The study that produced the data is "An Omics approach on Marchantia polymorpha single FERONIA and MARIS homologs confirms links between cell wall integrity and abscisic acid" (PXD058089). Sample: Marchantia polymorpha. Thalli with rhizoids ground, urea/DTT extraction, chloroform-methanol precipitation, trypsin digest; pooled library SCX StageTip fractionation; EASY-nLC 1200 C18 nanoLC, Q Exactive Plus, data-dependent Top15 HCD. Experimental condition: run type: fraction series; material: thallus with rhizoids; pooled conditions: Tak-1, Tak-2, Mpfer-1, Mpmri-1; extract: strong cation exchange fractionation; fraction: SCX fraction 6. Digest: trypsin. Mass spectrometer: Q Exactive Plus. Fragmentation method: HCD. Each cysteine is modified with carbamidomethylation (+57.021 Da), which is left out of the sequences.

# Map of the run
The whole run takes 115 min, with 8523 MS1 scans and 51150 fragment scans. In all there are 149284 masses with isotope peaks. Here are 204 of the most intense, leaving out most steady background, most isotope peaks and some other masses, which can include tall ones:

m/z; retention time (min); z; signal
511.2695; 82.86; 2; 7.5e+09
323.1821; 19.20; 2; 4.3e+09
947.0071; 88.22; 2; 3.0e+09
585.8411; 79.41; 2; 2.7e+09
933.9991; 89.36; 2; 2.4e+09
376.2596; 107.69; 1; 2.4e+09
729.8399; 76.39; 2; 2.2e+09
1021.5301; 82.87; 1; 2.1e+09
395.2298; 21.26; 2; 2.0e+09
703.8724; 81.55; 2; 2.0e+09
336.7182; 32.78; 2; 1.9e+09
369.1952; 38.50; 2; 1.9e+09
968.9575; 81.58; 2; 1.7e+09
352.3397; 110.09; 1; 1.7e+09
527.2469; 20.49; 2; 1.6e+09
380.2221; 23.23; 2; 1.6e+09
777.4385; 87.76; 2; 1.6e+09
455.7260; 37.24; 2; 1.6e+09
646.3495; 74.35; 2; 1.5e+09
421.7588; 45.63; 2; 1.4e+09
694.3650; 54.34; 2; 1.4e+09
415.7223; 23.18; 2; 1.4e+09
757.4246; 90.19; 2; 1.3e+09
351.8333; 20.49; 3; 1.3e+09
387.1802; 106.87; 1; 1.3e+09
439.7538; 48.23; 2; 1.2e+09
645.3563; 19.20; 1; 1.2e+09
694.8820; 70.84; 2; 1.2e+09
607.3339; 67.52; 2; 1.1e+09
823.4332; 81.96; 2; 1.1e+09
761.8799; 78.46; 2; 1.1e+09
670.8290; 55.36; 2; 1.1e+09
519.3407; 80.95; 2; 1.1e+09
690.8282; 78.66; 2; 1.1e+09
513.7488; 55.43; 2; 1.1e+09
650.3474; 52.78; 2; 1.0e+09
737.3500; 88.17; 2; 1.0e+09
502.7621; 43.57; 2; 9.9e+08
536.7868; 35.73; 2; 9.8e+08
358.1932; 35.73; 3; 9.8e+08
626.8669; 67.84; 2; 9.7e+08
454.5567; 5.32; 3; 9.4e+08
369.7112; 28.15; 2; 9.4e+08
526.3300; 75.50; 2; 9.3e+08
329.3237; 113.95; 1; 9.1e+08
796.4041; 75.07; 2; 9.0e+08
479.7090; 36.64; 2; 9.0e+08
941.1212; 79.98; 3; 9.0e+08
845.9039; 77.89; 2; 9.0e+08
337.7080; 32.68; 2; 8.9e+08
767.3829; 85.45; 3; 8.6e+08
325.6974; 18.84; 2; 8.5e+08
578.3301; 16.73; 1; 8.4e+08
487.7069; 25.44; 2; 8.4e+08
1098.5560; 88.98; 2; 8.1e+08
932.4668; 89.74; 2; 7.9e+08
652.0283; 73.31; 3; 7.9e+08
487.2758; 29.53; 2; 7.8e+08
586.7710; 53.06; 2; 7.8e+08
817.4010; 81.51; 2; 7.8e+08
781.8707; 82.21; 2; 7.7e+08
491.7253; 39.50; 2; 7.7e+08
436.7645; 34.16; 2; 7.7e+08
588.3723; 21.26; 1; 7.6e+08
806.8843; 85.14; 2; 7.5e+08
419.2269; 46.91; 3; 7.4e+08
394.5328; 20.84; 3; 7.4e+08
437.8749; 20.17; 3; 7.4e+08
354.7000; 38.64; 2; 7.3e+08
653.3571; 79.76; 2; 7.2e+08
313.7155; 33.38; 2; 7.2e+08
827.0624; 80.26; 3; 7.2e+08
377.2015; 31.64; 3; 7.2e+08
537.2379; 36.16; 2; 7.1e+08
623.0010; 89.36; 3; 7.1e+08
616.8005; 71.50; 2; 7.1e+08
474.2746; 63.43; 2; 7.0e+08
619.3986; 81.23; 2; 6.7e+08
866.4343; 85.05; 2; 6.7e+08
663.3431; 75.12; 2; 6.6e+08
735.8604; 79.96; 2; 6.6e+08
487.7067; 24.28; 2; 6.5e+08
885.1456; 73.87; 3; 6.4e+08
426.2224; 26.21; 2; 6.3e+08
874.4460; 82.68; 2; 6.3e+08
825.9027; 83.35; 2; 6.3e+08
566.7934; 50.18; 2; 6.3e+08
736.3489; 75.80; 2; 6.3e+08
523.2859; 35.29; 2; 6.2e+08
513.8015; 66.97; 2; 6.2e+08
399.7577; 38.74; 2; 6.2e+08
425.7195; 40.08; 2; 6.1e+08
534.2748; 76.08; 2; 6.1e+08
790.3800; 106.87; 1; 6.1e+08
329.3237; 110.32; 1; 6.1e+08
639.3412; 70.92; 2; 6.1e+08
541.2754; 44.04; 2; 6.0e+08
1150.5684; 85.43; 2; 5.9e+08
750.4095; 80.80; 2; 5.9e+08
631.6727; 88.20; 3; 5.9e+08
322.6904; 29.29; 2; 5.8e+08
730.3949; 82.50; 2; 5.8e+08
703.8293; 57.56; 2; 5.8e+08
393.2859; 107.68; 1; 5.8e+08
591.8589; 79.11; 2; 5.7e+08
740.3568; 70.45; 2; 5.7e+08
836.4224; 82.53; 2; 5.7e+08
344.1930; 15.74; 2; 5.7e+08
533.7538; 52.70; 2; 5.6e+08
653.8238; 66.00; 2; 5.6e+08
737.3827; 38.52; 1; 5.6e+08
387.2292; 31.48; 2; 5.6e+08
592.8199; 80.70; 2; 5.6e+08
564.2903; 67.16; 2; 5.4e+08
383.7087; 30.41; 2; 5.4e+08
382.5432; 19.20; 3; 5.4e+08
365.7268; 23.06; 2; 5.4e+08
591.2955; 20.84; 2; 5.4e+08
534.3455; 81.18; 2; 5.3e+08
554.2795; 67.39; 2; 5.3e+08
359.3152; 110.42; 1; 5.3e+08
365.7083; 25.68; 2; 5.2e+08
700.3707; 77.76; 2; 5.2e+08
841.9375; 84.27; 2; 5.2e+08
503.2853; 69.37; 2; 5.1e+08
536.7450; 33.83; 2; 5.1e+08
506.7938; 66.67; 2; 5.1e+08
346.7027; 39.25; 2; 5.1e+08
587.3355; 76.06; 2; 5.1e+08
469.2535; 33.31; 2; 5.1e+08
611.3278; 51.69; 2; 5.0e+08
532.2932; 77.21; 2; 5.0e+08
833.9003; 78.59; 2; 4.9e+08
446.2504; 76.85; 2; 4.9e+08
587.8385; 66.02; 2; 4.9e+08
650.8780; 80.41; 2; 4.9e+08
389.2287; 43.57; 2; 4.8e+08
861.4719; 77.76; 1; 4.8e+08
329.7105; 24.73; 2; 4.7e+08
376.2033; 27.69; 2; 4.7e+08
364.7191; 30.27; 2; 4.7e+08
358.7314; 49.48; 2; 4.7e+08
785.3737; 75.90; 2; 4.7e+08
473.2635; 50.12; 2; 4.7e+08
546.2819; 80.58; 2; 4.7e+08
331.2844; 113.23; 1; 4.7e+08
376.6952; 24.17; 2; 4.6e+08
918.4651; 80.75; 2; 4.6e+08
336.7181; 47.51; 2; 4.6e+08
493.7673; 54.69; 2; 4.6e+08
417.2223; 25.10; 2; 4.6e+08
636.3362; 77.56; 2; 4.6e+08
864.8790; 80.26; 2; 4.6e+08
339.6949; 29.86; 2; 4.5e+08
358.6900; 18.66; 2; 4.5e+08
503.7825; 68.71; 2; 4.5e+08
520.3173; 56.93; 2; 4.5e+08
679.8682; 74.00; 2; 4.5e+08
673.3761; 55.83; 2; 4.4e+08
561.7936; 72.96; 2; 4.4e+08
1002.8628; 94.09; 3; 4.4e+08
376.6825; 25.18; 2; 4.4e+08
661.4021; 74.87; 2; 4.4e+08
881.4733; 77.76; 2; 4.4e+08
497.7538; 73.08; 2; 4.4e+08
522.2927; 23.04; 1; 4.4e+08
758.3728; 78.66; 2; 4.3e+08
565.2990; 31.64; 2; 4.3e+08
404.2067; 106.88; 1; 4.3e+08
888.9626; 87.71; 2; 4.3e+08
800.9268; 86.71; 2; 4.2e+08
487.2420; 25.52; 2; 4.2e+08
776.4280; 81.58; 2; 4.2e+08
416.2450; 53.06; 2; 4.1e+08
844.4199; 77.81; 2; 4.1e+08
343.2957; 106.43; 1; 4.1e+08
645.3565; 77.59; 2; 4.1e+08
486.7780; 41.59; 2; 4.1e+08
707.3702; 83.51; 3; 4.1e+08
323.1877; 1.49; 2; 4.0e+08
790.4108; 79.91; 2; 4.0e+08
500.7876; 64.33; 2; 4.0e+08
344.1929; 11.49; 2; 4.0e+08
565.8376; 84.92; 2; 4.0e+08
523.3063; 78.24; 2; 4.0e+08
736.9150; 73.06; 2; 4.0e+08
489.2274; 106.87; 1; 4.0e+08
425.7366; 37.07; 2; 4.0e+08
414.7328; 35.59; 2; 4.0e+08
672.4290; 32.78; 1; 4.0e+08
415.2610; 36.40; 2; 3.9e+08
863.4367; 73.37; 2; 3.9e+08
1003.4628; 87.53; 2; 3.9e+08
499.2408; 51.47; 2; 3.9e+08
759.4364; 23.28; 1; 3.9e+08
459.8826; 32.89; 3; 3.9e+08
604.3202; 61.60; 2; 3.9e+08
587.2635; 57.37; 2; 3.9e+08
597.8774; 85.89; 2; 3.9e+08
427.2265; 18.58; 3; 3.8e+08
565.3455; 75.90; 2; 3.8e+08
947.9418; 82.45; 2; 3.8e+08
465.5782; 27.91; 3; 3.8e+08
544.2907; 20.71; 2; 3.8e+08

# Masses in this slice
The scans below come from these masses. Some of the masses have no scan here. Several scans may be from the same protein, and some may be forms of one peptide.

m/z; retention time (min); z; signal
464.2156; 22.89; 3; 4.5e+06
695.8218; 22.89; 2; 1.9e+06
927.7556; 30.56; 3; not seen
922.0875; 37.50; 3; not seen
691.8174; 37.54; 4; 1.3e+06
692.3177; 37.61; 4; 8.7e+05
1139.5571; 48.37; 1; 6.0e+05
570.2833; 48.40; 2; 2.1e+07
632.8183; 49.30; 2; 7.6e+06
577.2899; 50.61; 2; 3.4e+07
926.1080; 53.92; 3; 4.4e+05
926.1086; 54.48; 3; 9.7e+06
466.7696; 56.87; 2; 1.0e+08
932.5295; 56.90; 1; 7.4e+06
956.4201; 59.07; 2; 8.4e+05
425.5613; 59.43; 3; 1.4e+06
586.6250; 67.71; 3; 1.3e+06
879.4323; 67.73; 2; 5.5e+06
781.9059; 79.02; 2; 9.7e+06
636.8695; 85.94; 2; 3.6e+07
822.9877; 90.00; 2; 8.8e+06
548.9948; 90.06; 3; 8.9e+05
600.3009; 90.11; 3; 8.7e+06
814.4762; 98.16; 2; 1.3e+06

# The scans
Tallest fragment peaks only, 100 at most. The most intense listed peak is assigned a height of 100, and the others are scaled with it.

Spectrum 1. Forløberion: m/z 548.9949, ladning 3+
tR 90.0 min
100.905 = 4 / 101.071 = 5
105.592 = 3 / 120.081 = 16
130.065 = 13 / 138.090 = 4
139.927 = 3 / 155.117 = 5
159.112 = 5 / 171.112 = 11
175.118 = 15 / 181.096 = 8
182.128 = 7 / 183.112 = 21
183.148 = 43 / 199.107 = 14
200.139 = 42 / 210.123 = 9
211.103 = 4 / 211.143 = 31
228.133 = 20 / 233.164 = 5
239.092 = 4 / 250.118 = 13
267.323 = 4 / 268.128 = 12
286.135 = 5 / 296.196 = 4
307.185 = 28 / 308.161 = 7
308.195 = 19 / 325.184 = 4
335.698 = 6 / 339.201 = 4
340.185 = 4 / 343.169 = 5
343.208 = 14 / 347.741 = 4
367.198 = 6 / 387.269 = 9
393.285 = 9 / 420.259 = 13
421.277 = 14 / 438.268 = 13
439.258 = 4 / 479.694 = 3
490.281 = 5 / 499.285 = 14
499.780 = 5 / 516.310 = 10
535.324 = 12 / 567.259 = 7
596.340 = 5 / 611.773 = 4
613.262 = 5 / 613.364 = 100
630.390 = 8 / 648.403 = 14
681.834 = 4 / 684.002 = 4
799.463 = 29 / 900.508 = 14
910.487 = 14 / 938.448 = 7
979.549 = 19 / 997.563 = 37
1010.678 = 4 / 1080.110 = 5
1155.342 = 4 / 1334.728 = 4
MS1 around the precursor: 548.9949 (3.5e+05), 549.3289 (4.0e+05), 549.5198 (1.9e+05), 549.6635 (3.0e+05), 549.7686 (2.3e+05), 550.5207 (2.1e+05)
Ranked matches:
#1 QVPLPIPTSVPELVR (high, 99%)
Source protein: PB1 domain-containing protein (AXG93_2528s2100, A0A176WRB9)
Interpreted peaks:
mz,ion
101.071,a1
171.112,internal PT-28
175.118,y1
181.096,internal PT-18
183.148,internal PL-28
199.107,internal PT
200.139,a2
210.123,b2-18
211.143,internal PL
228.133,b2
268.128,internal PTS-18
286.135,internal PTS
307.185,y5^2
308.161,b3-17
308.195,internal PLP
325.184,b3
340.185,internal PEL
387.269,y3
420.259,b4-18
421.277,internal PLPI
438.268,b4
490.281,y9-18^2
499.285,y9^2
516.310,y4
535.324,b5
596.340,y5-17
613.364,y5
630.390,b6-18
648.403,b6
799.463,y7
900.508,y8
979.549,y9-18
997.563,y9

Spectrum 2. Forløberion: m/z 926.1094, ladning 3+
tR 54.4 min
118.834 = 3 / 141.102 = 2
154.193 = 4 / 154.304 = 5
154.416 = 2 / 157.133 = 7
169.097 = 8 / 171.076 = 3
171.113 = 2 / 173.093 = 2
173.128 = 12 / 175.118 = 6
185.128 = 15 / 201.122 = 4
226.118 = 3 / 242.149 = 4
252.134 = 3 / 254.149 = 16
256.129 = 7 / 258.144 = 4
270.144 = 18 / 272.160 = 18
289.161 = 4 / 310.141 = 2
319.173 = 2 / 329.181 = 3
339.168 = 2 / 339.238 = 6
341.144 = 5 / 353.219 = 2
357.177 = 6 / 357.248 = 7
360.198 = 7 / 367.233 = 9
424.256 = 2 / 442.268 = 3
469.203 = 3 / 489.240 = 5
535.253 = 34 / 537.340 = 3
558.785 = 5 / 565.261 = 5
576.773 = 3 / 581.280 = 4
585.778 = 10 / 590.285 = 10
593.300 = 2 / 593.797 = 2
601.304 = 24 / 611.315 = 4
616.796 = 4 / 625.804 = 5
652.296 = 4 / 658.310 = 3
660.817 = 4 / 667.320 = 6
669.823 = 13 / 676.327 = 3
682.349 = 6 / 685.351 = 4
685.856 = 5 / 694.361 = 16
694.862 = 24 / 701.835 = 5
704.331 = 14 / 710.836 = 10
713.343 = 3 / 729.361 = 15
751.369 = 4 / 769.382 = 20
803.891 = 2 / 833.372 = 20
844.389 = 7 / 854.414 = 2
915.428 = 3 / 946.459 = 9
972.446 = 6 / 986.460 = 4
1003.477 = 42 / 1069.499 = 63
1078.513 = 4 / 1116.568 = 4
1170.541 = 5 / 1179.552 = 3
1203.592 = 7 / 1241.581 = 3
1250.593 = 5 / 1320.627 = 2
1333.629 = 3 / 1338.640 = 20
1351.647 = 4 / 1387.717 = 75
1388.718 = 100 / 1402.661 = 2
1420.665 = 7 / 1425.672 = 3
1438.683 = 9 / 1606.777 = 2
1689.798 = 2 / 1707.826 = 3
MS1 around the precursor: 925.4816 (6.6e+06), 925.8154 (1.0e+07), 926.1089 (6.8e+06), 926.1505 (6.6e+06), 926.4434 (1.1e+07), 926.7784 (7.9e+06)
Ranked matches:
#1 SSVSLHASPPDTATSPATPGADGAPGQSGR (high, 99%)
Source protein: PB1 domain-containing protein (AXG93_2528s2100, A0A176WRB9)
Interpreted peaks:
mz,ion
141.102,internal PA-28
169.097,internal PA
173.093,internal TA
173.128,internal SL-28
175.118,y1
201.122,internal SL
226.118,internal PGA
252.134,internal PAT-18
256.129,b3-18
270.144,internal PAT
310.141,internal PPD
319.173,y3
341.144,internal PGAD
357.177,internal ATSP
469.203,internal PGADGA
535.253,y12^2
576.773,y13-18^2
581.280,b12-18^2
585.778,y13^2
590.285,b12^2
593.300,b6-18
601.304,y6
611.315,b6
616.796,b13-18^2
625.804,b13^2
660.817,y15-18^2
667.320,b14-18^2
669.823,y15^2
676.327,b14^2
682.349,b7
704.331,y16-18^2
710.836,b15-18^2
713.343,y16^2
729.361,y8
751.369,b8-18
769.382,b8
803.891,b17^2
844.389,y9
854.414,b18^2
915.428,y10
972.446,y11
1069.499,y12
1078.513,b11
1170.541,y13
1179.552,b12
1241.581,y14
1250.593,b13
1320.627,y15-18
1333.629,b14-18
1338.640,y15
1351.647,b14
1420.665,b15-18
1425.672,y16
1438.683,b15
1606.777,b17
1689.798,b18-18
1707.826,b18

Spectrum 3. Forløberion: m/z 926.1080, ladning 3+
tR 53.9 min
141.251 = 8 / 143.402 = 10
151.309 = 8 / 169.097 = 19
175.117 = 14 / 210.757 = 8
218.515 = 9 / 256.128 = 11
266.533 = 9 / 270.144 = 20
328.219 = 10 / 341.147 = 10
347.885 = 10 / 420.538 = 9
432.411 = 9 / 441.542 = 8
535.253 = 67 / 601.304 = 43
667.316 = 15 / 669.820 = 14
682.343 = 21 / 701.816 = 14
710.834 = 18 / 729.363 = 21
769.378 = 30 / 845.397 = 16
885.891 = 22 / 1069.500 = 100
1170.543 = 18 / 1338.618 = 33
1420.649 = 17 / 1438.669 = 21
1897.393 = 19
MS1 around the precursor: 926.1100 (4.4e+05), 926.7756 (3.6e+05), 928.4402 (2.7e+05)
The same precursor as scan 2. Recurring here: scan 2's y1, y6, y8, y12, y12^2, y13, y15 and y15^2.
Ranked matches:
#1 SSVSLHASPPDTATSPATPGADGAPGQSGR (fairly high, 90%)
Source protein: PB1 domain-containing protein (AXG93_2528s2100, A0A176WRB9)
Interpreted peaks:
mz,ion
169.097,internal PA
175.117,y1
256.128,b3-18
270.144,internal PAT
341.147,internal PGAD
535.253,y12^2
601.304,y6
667.316,b14-18^2
669.820,y15^2
682.343,b7
710.834,b15-18^2
729.363,y8
769.378,b8
845.397,b18-18^2
1069.500,y12
1170.543,y13
1338.618,y15
1420.649,b15-18
1438.669,b15

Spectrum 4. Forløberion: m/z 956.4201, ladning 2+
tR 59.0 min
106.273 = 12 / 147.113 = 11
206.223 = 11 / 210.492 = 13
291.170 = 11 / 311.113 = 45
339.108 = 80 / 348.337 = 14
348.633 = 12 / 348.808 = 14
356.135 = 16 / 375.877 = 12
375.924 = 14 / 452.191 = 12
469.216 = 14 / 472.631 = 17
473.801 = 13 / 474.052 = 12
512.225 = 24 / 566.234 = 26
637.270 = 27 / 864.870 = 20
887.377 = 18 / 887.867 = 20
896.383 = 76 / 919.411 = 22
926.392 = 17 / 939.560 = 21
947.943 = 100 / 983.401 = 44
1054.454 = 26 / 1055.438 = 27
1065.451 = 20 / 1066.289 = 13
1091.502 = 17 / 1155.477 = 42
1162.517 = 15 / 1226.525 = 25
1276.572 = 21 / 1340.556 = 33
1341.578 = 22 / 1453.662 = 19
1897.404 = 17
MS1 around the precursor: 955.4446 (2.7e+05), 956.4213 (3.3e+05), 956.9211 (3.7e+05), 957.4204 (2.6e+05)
Ranked matches: not identified

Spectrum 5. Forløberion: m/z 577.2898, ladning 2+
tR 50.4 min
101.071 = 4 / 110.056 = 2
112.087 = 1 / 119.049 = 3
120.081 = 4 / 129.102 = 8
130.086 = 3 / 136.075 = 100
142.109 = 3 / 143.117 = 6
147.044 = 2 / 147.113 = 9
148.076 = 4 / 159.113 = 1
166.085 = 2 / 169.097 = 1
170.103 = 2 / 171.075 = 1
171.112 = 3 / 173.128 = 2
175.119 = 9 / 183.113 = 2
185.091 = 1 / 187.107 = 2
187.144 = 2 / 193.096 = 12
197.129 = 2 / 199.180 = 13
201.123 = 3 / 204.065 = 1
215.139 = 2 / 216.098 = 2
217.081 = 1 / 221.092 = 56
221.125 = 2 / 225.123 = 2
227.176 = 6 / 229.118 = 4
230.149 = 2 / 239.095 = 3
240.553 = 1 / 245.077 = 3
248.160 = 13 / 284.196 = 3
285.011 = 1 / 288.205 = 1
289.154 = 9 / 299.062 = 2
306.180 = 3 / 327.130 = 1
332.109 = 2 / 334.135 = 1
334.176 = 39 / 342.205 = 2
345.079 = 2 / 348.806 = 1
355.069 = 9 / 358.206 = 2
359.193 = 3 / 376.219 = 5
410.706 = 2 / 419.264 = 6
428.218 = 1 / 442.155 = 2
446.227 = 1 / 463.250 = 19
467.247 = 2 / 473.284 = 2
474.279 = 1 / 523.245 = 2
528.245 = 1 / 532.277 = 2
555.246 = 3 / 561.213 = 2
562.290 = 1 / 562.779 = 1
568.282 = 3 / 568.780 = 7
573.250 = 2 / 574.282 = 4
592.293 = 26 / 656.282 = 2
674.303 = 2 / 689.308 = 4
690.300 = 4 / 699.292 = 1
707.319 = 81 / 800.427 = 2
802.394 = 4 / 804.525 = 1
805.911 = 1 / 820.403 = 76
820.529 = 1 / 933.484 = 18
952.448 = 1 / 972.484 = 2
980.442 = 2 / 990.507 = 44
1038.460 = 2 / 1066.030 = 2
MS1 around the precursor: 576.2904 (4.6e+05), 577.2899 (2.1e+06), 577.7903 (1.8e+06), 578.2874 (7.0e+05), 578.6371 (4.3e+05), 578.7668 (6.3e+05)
Ranked matches:
#1 YGLLDESQTK (high, 99%)
Source protein: Uncharacterized protein (AXG93_1154s1090, A0A176WT10)
Interpreted peaks:
mz,ion
101.071,immonium Q
129.102,y1-18
130.086,y1-17
136.075,immonium Y
143.117,internal GL-28
147.113,y1
171.112,internal GL
193.096,a2
199.180,internal LL-28
201.123,internal LD-28
216.098,internal SQ
217.081,internal ES
221.092,b2
227.176,internal LL
229.118,internal LD
230.149,y2-18
245.077,internal DE
248.160,y2
284.196,internal GLL
306.180,a3
332.109,internal DES
334.176,b3
342.205,internal LLD
358.206,y3-18
359.193,y3-17
376.219,y3
410.706,y7^2
446.227,y4-17
463.250,y4
467.247,y8^2
562.290,b5
568.282,parent-18^2
568.780,parent-17^2
574.282,y5-18
592.293,y5
689.308,y6-18
707.319,y6
802.394,y7-18
820.403,y7
933.484,y8
990.507,y9

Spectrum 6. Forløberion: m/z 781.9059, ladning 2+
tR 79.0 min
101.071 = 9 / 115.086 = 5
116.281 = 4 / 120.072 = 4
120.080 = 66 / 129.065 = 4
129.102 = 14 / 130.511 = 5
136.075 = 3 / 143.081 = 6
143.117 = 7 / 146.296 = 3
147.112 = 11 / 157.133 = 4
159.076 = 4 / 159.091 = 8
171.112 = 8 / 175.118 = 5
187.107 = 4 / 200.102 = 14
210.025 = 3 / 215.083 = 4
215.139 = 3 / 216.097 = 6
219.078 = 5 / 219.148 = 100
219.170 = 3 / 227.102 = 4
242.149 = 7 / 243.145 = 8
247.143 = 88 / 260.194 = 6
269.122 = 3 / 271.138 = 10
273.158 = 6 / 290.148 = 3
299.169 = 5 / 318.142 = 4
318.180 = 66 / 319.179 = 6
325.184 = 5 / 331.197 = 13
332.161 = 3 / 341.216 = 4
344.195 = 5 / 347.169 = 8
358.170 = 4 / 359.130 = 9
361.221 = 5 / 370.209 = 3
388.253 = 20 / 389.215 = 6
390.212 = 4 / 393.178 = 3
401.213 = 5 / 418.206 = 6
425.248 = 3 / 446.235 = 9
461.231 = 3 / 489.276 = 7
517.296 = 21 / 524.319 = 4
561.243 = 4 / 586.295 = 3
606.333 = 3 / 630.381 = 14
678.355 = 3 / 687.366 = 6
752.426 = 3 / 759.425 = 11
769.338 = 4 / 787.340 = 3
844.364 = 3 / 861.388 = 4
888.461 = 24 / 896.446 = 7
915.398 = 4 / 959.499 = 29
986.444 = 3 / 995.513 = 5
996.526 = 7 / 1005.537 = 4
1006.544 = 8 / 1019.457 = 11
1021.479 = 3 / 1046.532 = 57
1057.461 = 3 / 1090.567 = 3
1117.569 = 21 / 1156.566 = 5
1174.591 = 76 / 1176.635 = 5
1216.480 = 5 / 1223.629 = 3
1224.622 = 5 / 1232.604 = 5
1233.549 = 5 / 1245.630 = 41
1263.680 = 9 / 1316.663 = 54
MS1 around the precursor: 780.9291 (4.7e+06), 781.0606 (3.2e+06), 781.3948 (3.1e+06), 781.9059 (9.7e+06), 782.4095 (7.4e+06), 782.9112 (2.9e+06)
Ranked matches:
#1 FVAAGASAEEIEGALK (high, 99%)
Source protein: PB1 domain-containing protein (AXG93_2528s2100, A0A176WRB9)
Interpreted peaks:
mz,ion
101.071,internal AG-28
115.086,internal AA-28
120.080,immonium F
129.065,internal AG
129.102,y1-18
143.081,internal AA
143.117,internal VA-28
147.112,y1
159.076,internal AS
171.112,internal VA
200.102,internal AAG
216.097,internal GAS
219.148,a2
242.149,internal VAA
247.143,b2
260.194,y2
271.138,internal AAGA
299.169,internal VAAG
318.180,b3
361.221,a4
388.253,y4
389.215,b4
446.235,b5
517.296,y5
586.295,b7-18
630.381,y6
759.425,y7
888.461,y8
959.499,y9
1117.569,y11
1156.566,y12-18
1174.591,y12
1245.630,y13
1316.663,y14

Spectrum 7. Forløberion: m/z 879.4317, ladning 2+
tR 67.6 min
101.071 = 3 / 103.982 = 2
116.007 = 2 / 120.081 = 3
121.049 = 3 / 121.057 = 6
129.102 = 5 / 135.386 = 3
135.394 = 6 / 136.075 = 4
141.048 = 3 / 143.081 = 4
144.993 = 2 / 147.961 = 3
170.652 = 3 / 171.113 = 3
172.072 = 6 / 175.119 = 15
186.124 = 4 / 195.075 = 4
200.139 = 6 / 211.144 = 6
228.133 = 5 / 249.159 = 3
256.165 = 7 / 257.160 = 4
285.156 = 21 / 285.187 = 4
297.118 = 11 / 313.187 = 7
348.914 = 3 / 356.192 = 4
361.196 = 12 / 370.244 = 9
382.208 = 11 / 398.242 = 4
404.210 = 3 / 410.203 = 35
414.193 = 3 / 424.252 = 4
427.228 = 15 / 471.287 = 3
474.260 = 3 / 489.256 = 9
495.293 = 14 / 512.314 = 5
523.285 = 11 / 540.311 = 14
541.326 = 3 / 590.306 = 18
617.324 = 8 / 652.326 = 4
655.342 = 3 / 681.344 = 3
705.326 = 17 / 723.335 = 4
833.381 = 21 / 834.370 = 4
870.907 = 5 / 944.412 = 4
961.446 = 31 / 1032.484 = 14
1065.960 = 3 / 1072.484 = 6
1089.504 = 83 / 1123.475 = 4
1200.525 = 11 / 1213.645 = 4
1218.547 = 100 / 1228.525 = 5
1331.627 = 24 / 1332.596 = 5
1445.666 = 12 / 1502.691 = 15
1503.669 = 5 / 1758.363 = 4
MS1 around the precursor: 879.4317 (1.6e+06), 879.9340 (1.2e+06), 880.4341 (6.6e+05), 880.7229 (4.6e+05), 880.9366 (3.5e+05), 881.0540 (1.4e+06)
Ranked matches:
#1 AALGNIEGAQQDTQWR (high, 99%)
Source protein: PB1 domain-containing protein (AXG93_2528s2100, A0A176WRB9)
Interpreted peaks:
mz,ion
101.071,immonium Q
143.081,b2
171.113,internal LG
172.072,internal GN
175.119,y1
200.139,internal NI-28
228.133,internal NI
256.165,b3
285.156,internal LGN
313.187,b4
356.192,internal ALGN
361.196,y2
398.242,internal LGNI
410.203,b5-17
427.228,b5
489.256,y3
512.314,a6
523.285,b6-17
540.311,b6
590.306,y4
652.326,b7-17
705.326,y5
723.335,y12^2
833.381,y6
870.907,parent-17^2
944.412,y7-17
961.446,y7
1032.484,y8
1072.484,y9-17
1089.504,y9
1200.525,y10-18
1218.547,y10
1331.627,y11
1445.666,y12
1502.691,y13

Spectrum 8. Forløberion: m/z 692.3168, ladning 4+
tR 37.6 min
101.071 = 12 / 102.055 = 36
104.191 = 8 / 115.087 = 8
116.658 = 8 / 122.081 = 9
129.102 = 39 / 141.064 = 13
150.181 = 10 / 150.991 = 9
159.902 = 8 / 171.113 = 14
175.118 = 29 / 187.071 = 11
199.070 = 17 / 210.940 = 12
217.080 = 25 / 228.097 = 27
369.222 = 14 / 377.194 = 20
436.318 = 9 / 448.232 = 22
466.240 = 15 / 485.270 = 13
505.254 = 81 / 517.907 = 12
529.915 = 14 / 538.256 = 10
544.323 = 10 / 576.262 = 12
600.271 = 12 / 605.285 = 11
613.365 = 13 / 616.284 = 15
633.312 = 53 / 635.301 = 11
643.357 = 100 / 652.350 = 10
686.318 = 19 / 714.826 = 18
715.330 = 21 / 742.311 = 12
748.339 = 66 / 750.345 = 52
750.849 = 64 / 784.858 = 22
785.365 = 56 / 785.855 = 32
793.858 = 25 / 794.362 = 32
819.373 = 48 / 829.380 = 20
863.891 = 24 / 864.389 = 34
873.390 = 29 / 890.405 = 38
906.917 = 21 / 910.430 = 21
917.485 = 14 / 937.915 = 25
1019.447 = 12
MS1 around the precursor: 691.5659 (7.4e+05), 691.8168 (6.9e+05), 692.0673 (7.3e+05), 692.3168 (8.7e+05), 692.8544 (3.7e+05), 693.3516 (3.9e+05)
Ranked matches:
#1 KEQVKPETSNDDGASASEAADQGAAMR isolated at M+3 (fairly high, 90%)
#2 KEQVKPETSN(deam)DDGASASEAADQGAAMR isolated at M+2 (very low, 10%)
The 1 Da shift has two readings: isotope or deamidation.
Source protein: PB1 domain-containing protein (AXG93_2528s2100, A0A176WRB9)
Interpreted peaks (best match):
mz,ion
101.071,immonium Q
102.055,immonium E
175.118,y1
187.071,internal AD
199.070,internal SE-18
217.080,internal SE
377.194,y3
448.232,y4
485.270,b4
505.254,y5
613.365,b5
616.284,y6-17
633.312,y6
686.318,b12^2
714.826,b13^2
715.330,b13^2 13C
748.339,y7
750.345,b14^2
750.849,b14^2 13C
784.858,b15-18^2
785.365,b15-17^2
793.858,b15^2
794.362,b15^2 13C
819.373,y8
829.380,b16^2
863.891,b17-18^2
864.389,b17-17^2
873.390,y9-17
890.405,y9
1019.447,y10

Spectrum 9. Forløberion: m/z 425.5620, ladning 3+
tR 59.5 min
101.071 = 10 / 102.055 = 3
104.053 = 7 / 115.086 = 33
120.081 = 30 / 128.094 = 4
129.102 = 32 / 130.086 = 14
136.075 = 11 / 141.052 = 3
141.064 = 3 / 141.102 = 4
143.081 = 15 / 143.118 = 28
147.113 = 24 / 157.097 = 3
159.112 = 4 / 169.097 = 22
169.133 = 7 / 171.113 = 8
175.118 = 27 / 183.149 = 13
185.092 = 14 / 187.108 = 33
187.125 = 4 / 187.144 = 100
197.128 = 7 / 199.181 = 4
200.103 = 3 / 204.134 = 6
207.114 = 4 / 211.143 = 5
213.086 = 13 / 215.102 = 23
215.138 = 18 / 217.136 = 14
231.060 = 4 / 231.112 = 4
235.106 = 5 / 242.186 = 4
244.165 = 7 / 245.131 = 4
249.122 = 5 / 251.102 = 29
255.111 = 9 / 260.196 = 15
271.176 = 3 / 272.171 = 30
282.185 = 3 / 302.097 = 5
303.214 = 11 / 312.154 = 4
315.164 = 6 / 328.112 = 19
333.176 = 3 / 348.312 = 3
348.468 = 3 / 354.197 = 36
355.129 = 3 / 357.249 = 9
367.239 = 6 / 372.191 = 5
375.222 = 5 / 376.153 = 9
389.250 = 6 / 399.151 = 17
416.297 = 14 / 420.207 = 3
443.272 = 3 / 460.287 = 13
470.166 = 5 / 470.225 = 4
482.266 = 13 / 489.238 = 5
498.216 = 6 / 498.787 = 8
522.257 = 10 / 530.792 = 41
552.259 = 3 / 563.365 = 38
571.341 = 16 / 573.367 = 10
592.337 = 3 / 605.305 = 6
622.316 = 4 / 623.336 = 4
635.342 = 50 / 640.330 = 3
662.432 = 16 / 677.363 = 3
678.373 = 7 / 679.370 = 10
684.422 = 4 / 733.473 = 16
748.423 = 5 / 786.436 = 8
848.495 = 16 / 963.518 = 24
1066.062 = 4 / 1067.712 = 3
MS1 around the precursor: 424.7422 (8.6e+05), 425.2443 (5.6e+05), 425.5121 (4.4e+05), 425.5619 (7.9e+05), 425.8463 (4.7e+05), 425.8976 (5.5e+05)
Ranked matches:
#1 VDPDDAVFLKR (high, 99%)
Source protein: PB1 domain-containing protein (AXG93_2528s2100, A0A176WRB9)
Interpreted peaks:
mz,ion
120.081,immonium F
175.118,y1
187.108,a2
215.102,b2
282.185,y4^2
302.097,internal DDA
303.214,y2
312.154,b3
328.112,internal DPD
354.197,y9^3
367.239,y6^2
399.151,internal PDDA
416.297,y3
482.266,y8^2
498.216,internal PDDAV
530.792,y9^2
563.365,y4
662.432,y5
733.473,y6
848.495,y7
963.518,y8

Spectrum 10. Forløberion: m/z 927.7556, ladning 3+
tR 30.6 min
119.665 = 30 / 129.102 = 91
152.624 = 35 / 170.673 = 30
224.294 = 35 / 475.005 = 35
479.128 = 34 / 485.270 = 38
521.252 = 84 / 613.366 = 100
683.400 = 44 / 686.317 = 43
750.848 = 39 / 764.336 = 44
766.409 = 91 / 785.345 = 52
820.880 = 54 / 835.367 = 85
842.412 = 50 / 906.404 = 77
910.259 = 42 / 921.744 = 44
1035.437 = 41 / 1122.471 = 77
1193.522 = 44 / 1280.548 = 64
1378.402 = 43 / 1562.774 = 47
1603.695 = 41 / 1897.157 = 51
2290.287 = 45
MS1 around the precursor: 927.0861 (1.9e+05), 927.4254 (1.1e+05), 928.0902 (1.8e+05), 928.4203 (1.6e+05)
Ranked matches:
#1 KEQVKPETSNDDGASASEAADQGAAM(ox)R isolated at M+2 (fairly high, 90%)
Source protein: PB1 domain-containing protein (AXG93_2528s2100, A0A176WRB9)
Interpreted peaks:
mz,ion
485.270,b4
521.252,y5
613.366,b5
686.317,b12^2
764.336,y7
785.345,b15-17^2
820.880,b16-17^2
835.367,y8
842.412,y9-64
906.404,y9
1035.437,y10
1122.471,y11
1193.522,y12
1280.548,y13

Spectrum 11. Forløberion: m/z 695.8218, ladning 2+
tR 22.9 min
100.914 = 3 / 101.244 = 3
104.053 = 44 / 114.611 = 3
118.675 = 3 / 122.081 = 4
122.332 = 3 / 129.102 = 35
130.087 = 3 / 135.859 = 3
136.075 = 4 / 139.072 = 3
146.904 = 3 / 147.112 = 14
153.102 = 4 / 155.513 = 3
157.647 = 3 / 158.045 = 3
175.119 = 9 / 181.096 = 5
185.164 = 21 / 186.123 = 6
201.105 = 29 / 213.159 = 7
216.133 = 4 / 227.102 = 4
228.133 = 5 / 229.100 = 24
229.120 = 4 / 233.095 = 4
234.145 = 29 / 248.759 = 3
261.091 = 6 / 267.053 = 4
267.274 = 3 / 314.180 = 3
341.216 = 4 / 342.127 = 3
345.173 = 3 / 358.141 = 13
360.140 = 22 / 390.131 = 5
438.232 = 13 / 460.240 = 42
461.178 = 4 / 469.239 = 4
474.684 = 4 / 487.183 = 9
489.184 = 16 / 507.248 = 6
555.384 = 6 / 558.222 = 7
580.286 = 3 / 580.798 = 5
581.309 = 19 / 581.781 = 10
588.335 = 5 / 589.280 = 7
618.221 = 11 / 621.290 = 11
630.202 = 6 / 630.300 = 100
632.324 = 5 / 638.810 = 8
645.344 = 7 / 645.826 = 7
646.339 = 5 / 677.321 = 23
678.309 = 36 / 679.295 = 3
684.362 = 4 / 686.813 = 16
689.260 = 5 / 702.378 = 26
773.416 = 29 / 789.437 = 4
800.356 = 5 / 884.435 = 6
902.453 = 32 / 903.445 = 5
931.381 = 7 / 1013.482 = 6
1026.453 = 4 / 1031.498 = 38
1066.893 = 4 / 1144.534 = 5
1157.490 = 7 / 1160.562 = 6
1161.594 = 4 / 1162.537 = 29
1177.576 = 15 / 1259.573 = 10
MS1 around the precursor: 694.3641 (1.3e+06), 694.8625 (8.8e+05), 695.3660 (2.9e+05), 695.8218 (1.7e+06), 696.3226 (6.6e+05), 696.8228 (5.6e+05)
Ranked matches:
#1 MPMEEAGGKPESK (high, 99%)
Source protein: PB1 domain-containing protein (AXG93_2528s2100, A0A176WRB9)
Interpreted peaks:
mz,ion
104.053,immonium M
129.102,y1-18
130.087,y1-17
147.112,y1
186.123,internal GK
201.105,a2
216.133,y2-18
227.102,internal PE
229.100,b2
233.095,internal ME-28
234.145,y2
261.091,internal ME
314.180,y6-18^2
342.127,b3-18
345.173,y3-18
358.141,internal PME
360.140,b3
390.131,internal MEE
460.240,y4
487.183,internal PMEE
489.184,b4
507.248,y10-18^2
558.222,internal PMEEA
581.781,y11^2
588.335,y5
618.221,b5
621.290,y12-18^2
630.300,y12^2
684.362,y7-18
686.813,parent-18^2
689.260,b6
702.378,y7
773.416,y8
884.435,y9-18
902.453,y9
1013.482,y10-18
1031.498,y10
1144.534,y11-18
1157.490,b11
1162.537,y11
1259.573,y12

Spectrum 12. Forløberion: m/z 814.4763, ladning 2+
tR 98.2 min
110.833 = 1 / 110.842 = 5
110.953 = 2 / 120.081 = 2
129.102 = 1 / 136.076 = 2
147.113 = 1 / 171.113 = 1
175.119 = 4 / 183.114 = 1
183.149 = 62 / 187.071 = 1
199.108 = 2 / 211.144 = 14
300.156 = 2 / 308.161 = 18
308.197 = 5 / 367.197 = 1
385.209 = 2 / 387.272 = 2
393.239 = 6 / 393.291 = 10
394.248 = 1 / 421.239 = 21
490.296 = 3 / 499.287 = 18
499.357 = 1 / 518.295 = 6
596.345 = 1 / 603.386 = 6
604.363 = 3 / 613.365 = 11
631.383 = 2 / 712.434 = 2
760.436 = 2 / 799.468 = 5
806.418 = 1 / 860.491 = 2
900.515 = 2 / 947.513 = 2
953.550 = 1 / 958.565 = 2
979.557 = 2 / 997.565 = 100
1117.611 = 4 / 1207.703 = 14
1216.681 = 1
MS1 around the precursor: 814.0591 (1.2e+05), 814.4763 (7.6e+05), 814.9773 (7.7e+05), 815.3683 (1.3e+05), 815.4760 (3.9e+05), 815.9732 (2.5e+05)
Compared with scan 1, the neutral mass is about 17.02 Da lighter. Shared peaks include scan 1's y1, y3, y5, y7, y8, y9 and y9^2. Moved by the same mass: scan 1's b3 to 308.161, b4 to 421.239, b5 to 518.295, b6 to 631.383.
Ranked matches:
#1 (pyro)-QVPLPIPTSVPELVR (high, 99%)
Source protein: PB1 domain-containing protein (AXG93_2528s2100, A0A176WRB9)
Interpreted peaks:
mz,ion
171.113,internal PT-28
175.119,y1
183.114,a2
183.149,internal PL-28
199.108,internal PT
211.144,internal PL
308.161,b3
308.197,internal PLP
385.209,internal PTSV
387.272,y3
421.239,b4
499.287,y9^2
518.295,b5
596.345,y5-17
603.386,a6
613.365,y5
631.383,b6
712.434,y6
799.468,y7
900.515,y8
979.557,y9-18
997.565,y9
1207.703,y11

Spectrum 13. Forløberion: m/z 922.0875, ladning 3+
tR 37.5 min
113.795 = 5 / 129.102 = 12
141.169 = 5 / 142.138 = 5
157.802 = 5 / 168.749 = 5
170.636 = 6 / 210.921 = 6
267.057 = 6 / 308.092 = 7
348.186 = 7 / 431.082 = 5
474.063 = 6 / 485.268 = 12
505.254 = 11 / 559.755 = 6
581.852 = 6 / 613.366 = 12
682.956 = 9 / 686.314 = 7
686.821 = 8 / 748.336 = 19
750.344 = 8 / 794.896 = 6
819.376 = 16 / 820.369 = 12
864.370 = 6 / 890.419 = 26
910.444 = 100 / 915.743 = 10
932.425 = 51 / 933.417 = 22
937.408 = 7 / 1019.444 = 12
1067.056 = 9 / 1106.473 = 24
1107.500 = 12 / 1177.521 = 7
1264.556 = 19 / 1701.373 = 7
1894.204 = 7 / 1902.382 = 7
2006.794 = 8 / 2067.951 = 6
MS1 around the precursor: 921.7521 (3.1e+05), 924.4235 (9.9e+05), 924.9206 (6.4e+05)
Ranked matches:
#1 KEQVKPETSNDDGASASEAADQGAAMR isolated at M+1 (fairly high, 90%)
Source protein: PB1 domain-containing protein (AXG93_2528s2100, A0A176WRB9)
Interpreted peaks:
mz,ion
485.268,b4
505.254,y5
613.366,b5
686.314,b12^2
686.821,b12^2 13C
748.336,y7
750.344,b14^2
819.376,y8
820.369,b16-18^2
864.370,b17-17^2
890.419,y9
915.743,parent-18^3
937.408,b18^2
1019.444,y10
1106.473,y11
1177.521,y12
1264.556,y13

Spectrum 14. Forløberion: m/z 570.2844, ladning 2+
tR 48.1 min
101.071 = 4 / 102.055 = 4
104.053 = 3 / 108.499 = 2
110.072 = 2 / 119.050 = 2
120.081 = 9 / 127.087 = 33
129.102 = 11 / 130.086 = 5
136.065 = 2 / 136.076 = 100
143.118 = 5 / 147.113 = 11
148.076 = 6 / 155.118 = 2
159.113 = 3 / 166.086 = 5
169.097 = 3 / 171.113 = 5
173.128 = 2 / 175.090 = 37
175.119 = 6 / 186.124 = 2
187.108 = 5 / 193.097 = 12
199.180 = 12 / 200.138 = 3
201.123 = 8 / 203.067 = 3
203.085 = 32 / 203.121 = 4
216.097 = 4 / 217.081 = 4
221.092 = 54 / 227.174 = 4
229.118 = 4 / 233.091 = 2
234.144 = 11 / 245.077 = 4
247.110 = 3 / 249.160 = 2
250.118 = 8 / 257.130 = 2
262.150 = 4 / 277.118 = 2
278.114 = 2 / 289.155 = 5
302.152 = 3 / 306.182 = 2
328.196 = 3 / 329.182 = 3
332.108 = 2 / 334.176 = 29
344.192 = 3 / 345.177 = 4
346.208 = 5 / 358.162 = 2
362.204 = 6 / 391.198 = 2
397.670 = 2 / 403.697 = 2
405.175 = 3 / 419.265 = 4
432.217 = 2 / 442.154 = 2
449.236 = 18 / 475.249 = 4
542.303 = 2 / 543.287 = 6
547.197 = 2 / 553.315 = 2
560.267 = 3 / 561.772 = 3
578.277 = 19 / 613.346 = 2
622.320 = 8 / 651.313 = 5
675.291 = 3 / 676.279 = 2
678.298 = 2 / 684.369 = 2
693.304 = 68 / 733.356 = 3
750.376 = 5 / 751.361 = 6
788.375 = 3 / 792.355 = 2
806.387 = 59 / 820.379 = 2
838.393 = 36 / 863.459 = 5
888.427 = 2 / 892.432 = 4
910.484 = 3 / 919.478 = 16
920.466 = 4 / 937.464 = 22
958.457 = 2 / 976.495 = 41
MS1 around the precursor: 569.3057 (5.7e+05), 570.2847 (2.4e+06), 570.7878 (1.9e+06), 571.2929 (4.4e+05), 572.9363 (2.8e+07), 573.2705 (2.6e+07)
Ranked matches:
#1 YGLLDESQSK (high, 99%)
Source protein: a variant or close relative of Uncharacterized protein (AXG93_1154s1090, A0A176WT10)
Interpreted peaks:
mz,ion
101.071,immonium Q
102.055,immonium E
129.102,y1-18
130.086,y1-17
136.076,immonium Y
143.118,internal GL-28
147.113,y1
171.113,internal GL
193.097,a2
199.180,internal LL-28
201.123,internal LD-28
216.097,internal SQ
217.081,internal ES
221.092,b2
227.174,internal LL
229.118,internal LD
234.144,y2
245.077,internal DE
306.182,a3
332.108,internal DES
334.176,b3
344.192,y3-18
345.177,y3-17
358.162,internal LDE
362.204,y3
403.697,y7^2
449.236,y4
560.267,y5-18
561.772,parent-17^2
578.277,y5
675.291,y6-18
676.279,y6-17
693.304,y6
788.375,y7-18
806.387,y7
919.478,y8
976.495,y9

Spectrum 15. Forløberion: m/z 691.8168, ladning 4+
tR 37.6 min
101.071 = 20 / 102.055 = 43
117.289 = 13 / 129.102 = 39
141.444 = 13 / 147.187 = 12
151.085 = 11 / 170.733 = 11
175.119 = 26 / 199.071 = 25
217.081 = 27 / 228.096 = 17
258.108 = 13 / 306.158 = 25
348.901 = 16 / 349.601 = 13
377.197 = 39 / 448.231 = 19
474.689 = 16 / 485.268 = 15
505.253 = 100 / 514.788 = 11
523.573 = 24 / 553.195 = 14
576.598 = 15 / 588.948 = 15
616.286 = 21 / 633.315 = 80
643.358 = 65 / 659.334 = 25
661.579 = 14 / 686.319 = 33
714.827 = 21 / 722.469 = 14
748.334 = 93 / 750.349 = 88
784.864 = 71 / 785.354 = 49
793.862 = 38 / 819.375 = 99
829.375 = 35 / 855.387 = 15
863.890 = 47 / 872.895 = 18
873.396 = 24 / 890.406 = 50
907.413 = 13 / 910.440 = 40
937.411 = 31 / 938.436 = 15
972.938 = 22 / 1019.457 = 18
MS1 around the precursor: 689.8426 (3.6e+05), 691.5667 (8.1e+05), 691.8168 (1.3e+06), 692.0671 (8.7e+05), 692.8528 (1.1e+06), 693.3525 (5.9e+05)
Ranked matches:
#1 KEQVKPETSNDDGASASEAADQGAAMR isolated at M+1 (high, 99%)
Source protein: PB1 domain-containing protein (AXG93_2528s2100, A0A176WRB9)
Interpreted peaks:
mz,ion
101.071,immonium Q
102.055,immonium E
175.119,y1
199.071,internal SE-18
217.081,internal SE
258.108,internal EQ
306.158,y2
377.197,y3
448.231,y4
485.268,b4
505.253,y5
616.286,y6-17
633.315,y6
686.319,b12^2
714.827,b13^2
748.334,y7
750.349,b14^2
784.864,b15-18^2
785.354,b15-17^2
793.862,b15^2
819.375,y8
829.375,b16^2
863.890,b17-18^2
872.895,b17^2
873.396,y9-17
890.406,y9
937.411,b18^2
972.938,b19^2
1019.457,y10

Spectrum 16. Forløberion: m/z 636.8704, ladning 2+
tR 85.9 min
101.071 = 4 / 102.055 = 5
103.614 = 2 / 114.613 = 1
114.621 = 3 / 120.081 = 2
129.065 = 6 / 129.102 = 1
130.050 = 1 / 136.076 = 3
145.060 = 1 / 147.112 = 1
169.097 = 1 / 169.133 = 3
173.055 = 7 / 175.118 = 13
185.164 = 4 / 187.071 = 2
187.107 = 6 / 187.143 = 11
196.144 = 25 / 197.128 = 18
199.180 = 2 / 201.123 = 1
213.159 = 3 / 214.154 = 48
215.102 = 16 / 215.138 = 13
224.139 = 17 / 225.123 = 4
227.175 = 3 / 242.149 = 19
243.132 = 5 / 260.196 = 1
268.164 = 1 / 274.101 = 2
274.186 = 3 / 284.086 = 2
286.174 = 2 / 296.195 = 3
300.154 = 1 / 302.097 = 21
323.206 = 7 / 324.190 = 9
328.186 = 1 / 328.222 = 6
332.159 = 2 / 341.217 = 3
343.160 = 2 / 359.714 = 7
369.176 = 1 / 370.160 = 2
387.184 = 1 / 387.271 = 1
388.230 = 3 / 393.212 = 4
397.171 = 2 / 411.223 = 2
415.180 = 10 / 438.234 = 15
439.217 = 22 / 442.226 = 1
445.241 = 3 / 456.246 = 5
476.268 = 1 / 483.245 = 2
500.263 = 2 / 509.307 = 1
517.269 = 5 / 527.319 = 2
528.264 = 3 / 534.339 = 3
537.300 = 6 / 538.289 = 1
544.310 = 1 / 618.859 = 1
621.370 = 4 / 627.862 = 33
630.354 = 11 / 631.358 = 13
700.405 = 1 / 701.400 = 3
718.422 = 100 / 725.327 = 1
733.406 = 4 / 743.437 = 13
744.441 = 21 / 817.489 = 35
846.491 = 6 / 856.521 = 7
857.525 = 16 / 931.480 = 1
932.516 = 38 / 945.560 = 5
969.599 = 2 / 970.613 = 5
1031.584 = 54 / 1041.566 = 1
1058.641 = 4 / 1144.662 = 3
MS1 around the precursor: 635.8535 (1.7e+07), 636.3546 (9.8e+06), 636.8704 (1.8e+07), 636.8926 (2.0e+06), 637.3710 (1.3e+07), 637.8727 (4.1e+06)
Ranked matches:
#1 QIVDVPSFLVR (high, 99%)
Source protein: Uncharacterized protein (AXG93_1154s1090, A0A176WT10)
Interpreted peaks:
mz,ion
101.071,a1
120.081,immonium F
169.133,internal VP-28
175.118,y1
185.164,internal IV-28
187.107,internal VD-28
197.128,internal VP
213.159,internal IV
214.154,a2
215.102,internal VD
224.139,b2-18
225.123,b2-17
242.149,b2
274.186,y2
323.206,b3-18
324.190,b3-17
328.186,internal IVD
332.159,internal PSF
341.217,b3
359.714,y6^2
387.271,y3
411.223,internal VDVP
438.234,b4-18
439.217,b4-17
445.241,internal PSFL
456.246,b4
534.339,y4
537.300,b5-18
538.289,b5-17
544.310,internal PSFLV
621.370,y5
627.862,parent-18^2
700.405,y6-18
701.400,y6-17
718.422,y6
817.489,y7
932.516,y8
1031.584,y9
1144.662,y10
Likely interfering peptide: EGDLLRKFHR/2 at m/z 635.85, with b2 187.071, b3 302.097, b4 415.180, b5 528.264, y5 743.437, y6 856.521

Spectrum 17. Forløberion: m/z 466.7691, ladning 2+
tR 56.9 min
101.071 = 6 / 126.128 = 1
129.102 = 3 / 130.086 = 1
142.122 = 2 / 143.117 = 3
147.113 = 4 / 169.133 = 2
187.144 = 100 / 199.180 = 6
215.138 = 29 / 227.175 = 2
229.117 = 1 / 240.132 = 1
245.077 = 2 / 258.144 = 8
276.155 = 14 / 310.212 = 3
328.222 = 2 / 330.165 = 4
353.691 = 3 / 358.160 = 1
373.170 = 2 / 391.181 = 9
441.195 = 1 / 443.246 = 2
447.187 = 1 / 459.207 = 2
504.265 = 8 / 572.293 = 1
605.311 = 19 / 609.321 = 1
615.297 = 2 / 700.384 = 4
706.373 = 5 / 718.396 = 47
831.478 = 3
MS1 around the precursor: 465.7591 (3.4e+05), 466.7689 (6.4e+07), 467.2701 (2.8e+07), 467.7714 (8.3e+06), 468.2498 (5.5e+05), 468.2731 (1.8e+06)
Ranked matches:
#1 TLLTLDEK (high, 99%)
Source protein: Uncharacterized protein (AXG93_1154s1090, A0A176WT10)
Interpreted peaks:
mz,ion
129.102,y1-18
130.086,y1-17
147.113,y1
187.144,a2
199.180,internal LL-28
215.138,b2
227.175,internal LL
229.117,internal LD
245.077,internal DE
258.144,y2-18
276.155,y2
310.212,b3-18
328.222,b3
330.165,internal TLD
358.160,internal LDE
373.170,y3-18
391.181,y3
443.246,internal LTLD
459.207,internal TLDE
504.265,y4
605.311,y5
700.384,y6-18
718.396,y6
831.478,y7

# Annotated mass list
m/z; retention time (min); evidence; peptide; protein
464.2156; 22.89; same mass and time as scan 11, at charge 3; MPMEEAGGKPESK; PB1 domain-containing protein (A0A176WRB9)
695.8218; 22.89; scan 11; MPMEEAGGKPESK; PB1 domain-containing protein (A0A176WRB9)
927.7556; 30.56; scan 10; KEQVKPETSNDDGASASEAADQGAAM(ox)R isolated at M+2; PB1 domain-containing protein (A0A176WRB9)
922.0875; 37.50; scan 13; KEQVKPETSNDDGASASEAADQGAAMR isolated at M+1; PB1 domain-containing protein (A0A176WRB9)
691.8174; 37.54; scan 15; KEQVKPETSNDDGASASEAADQGAAMR isolated at M+1; PB1 domain-containing protein (A0A176WRB9)
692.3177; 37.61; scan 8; KEQVKPETSNDDGASASEAADQGAAMR isolated at M+3; PB1 domain-containing protein (A0A176WRB9)
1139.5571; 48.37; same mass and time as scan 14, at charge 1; YGLLDESQSK; a variant or close relative of Uncharacterized protein (A0A176WT10)
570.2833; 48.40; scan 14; YGLLDESQSK; a variant or close relative of Uncharacterized protein (A0A176WT10)
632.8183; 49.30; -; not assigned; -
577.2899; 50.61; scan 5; YGLLDESQTK; Uncharacterized protein (A0A176WT10)
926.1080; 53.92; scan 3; SSVSLHASPPDTATSPATPGADGAPGQSGR; PB1 domain-containing protein (A0A176WRB9)
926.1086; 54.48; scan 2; SSVSLHASPPDTATSPATPGADGAPGQSGR; PB1 domain-containing protein (A0A176WRB9)
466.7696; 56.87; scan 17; TLLTLDEK; Uncharacterized protein (A0A176WT10)
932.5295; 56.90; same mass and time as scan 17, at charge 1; TLLTLDEK; Uncharacterized protein (A0A176WT10)
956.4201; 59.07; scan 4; not assigned; -
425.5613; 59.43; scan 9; VDPDDAVFLKR; PB1 domain-containing protein (A0A176WRB9)
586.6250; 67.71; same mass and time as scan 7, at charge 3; AALGNIEGAQQDTQWR; PB1 domain-containing protein (A0A176WRB9)
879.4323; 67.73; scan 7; AALGNIEGAQQDTQWR; PB1 domain-containing protein (A0A176WRB9)
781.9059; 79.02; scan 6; FVAAGASAEEIEGALK; PB1 domain-containing protein (A0A176WRB9)
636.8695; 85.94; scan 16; QIVDVPSFLVR; Uncharacterized protein (A0A176WT10)
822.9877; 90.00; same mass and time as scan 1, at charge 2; QVPLPIPTSVPELVR; PB1 domain-containing protein (A0A176WRB9)
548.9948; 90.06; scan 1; QVPLPIPTSVPELVR; PB1 domain-containing protein (A0A176WRB9)
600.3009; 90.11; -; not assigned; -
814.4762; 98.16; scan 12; (pyro)-QVPLPIPTSVPELVR; PB1 domain-containing protein (A0A176WRB9)

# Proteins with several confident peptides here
- Scans 1, 2, 3, 6, 7, 8, 9, 10, 11, 12, 13 and 15: 7 peptides of PB1 domain-containing protein (AXG93_2528s2100, A0A176WRB9). These scans cover residues 87-97, 217-262, 433-447, 609-621, 725-751 and 788-803 of its 965 residues.
- Scans 5, 14, 16 and 17: 4 peptides of Uncharacterized protein (AXG93_1154s1090, A0A176WT10) or of its close relatives.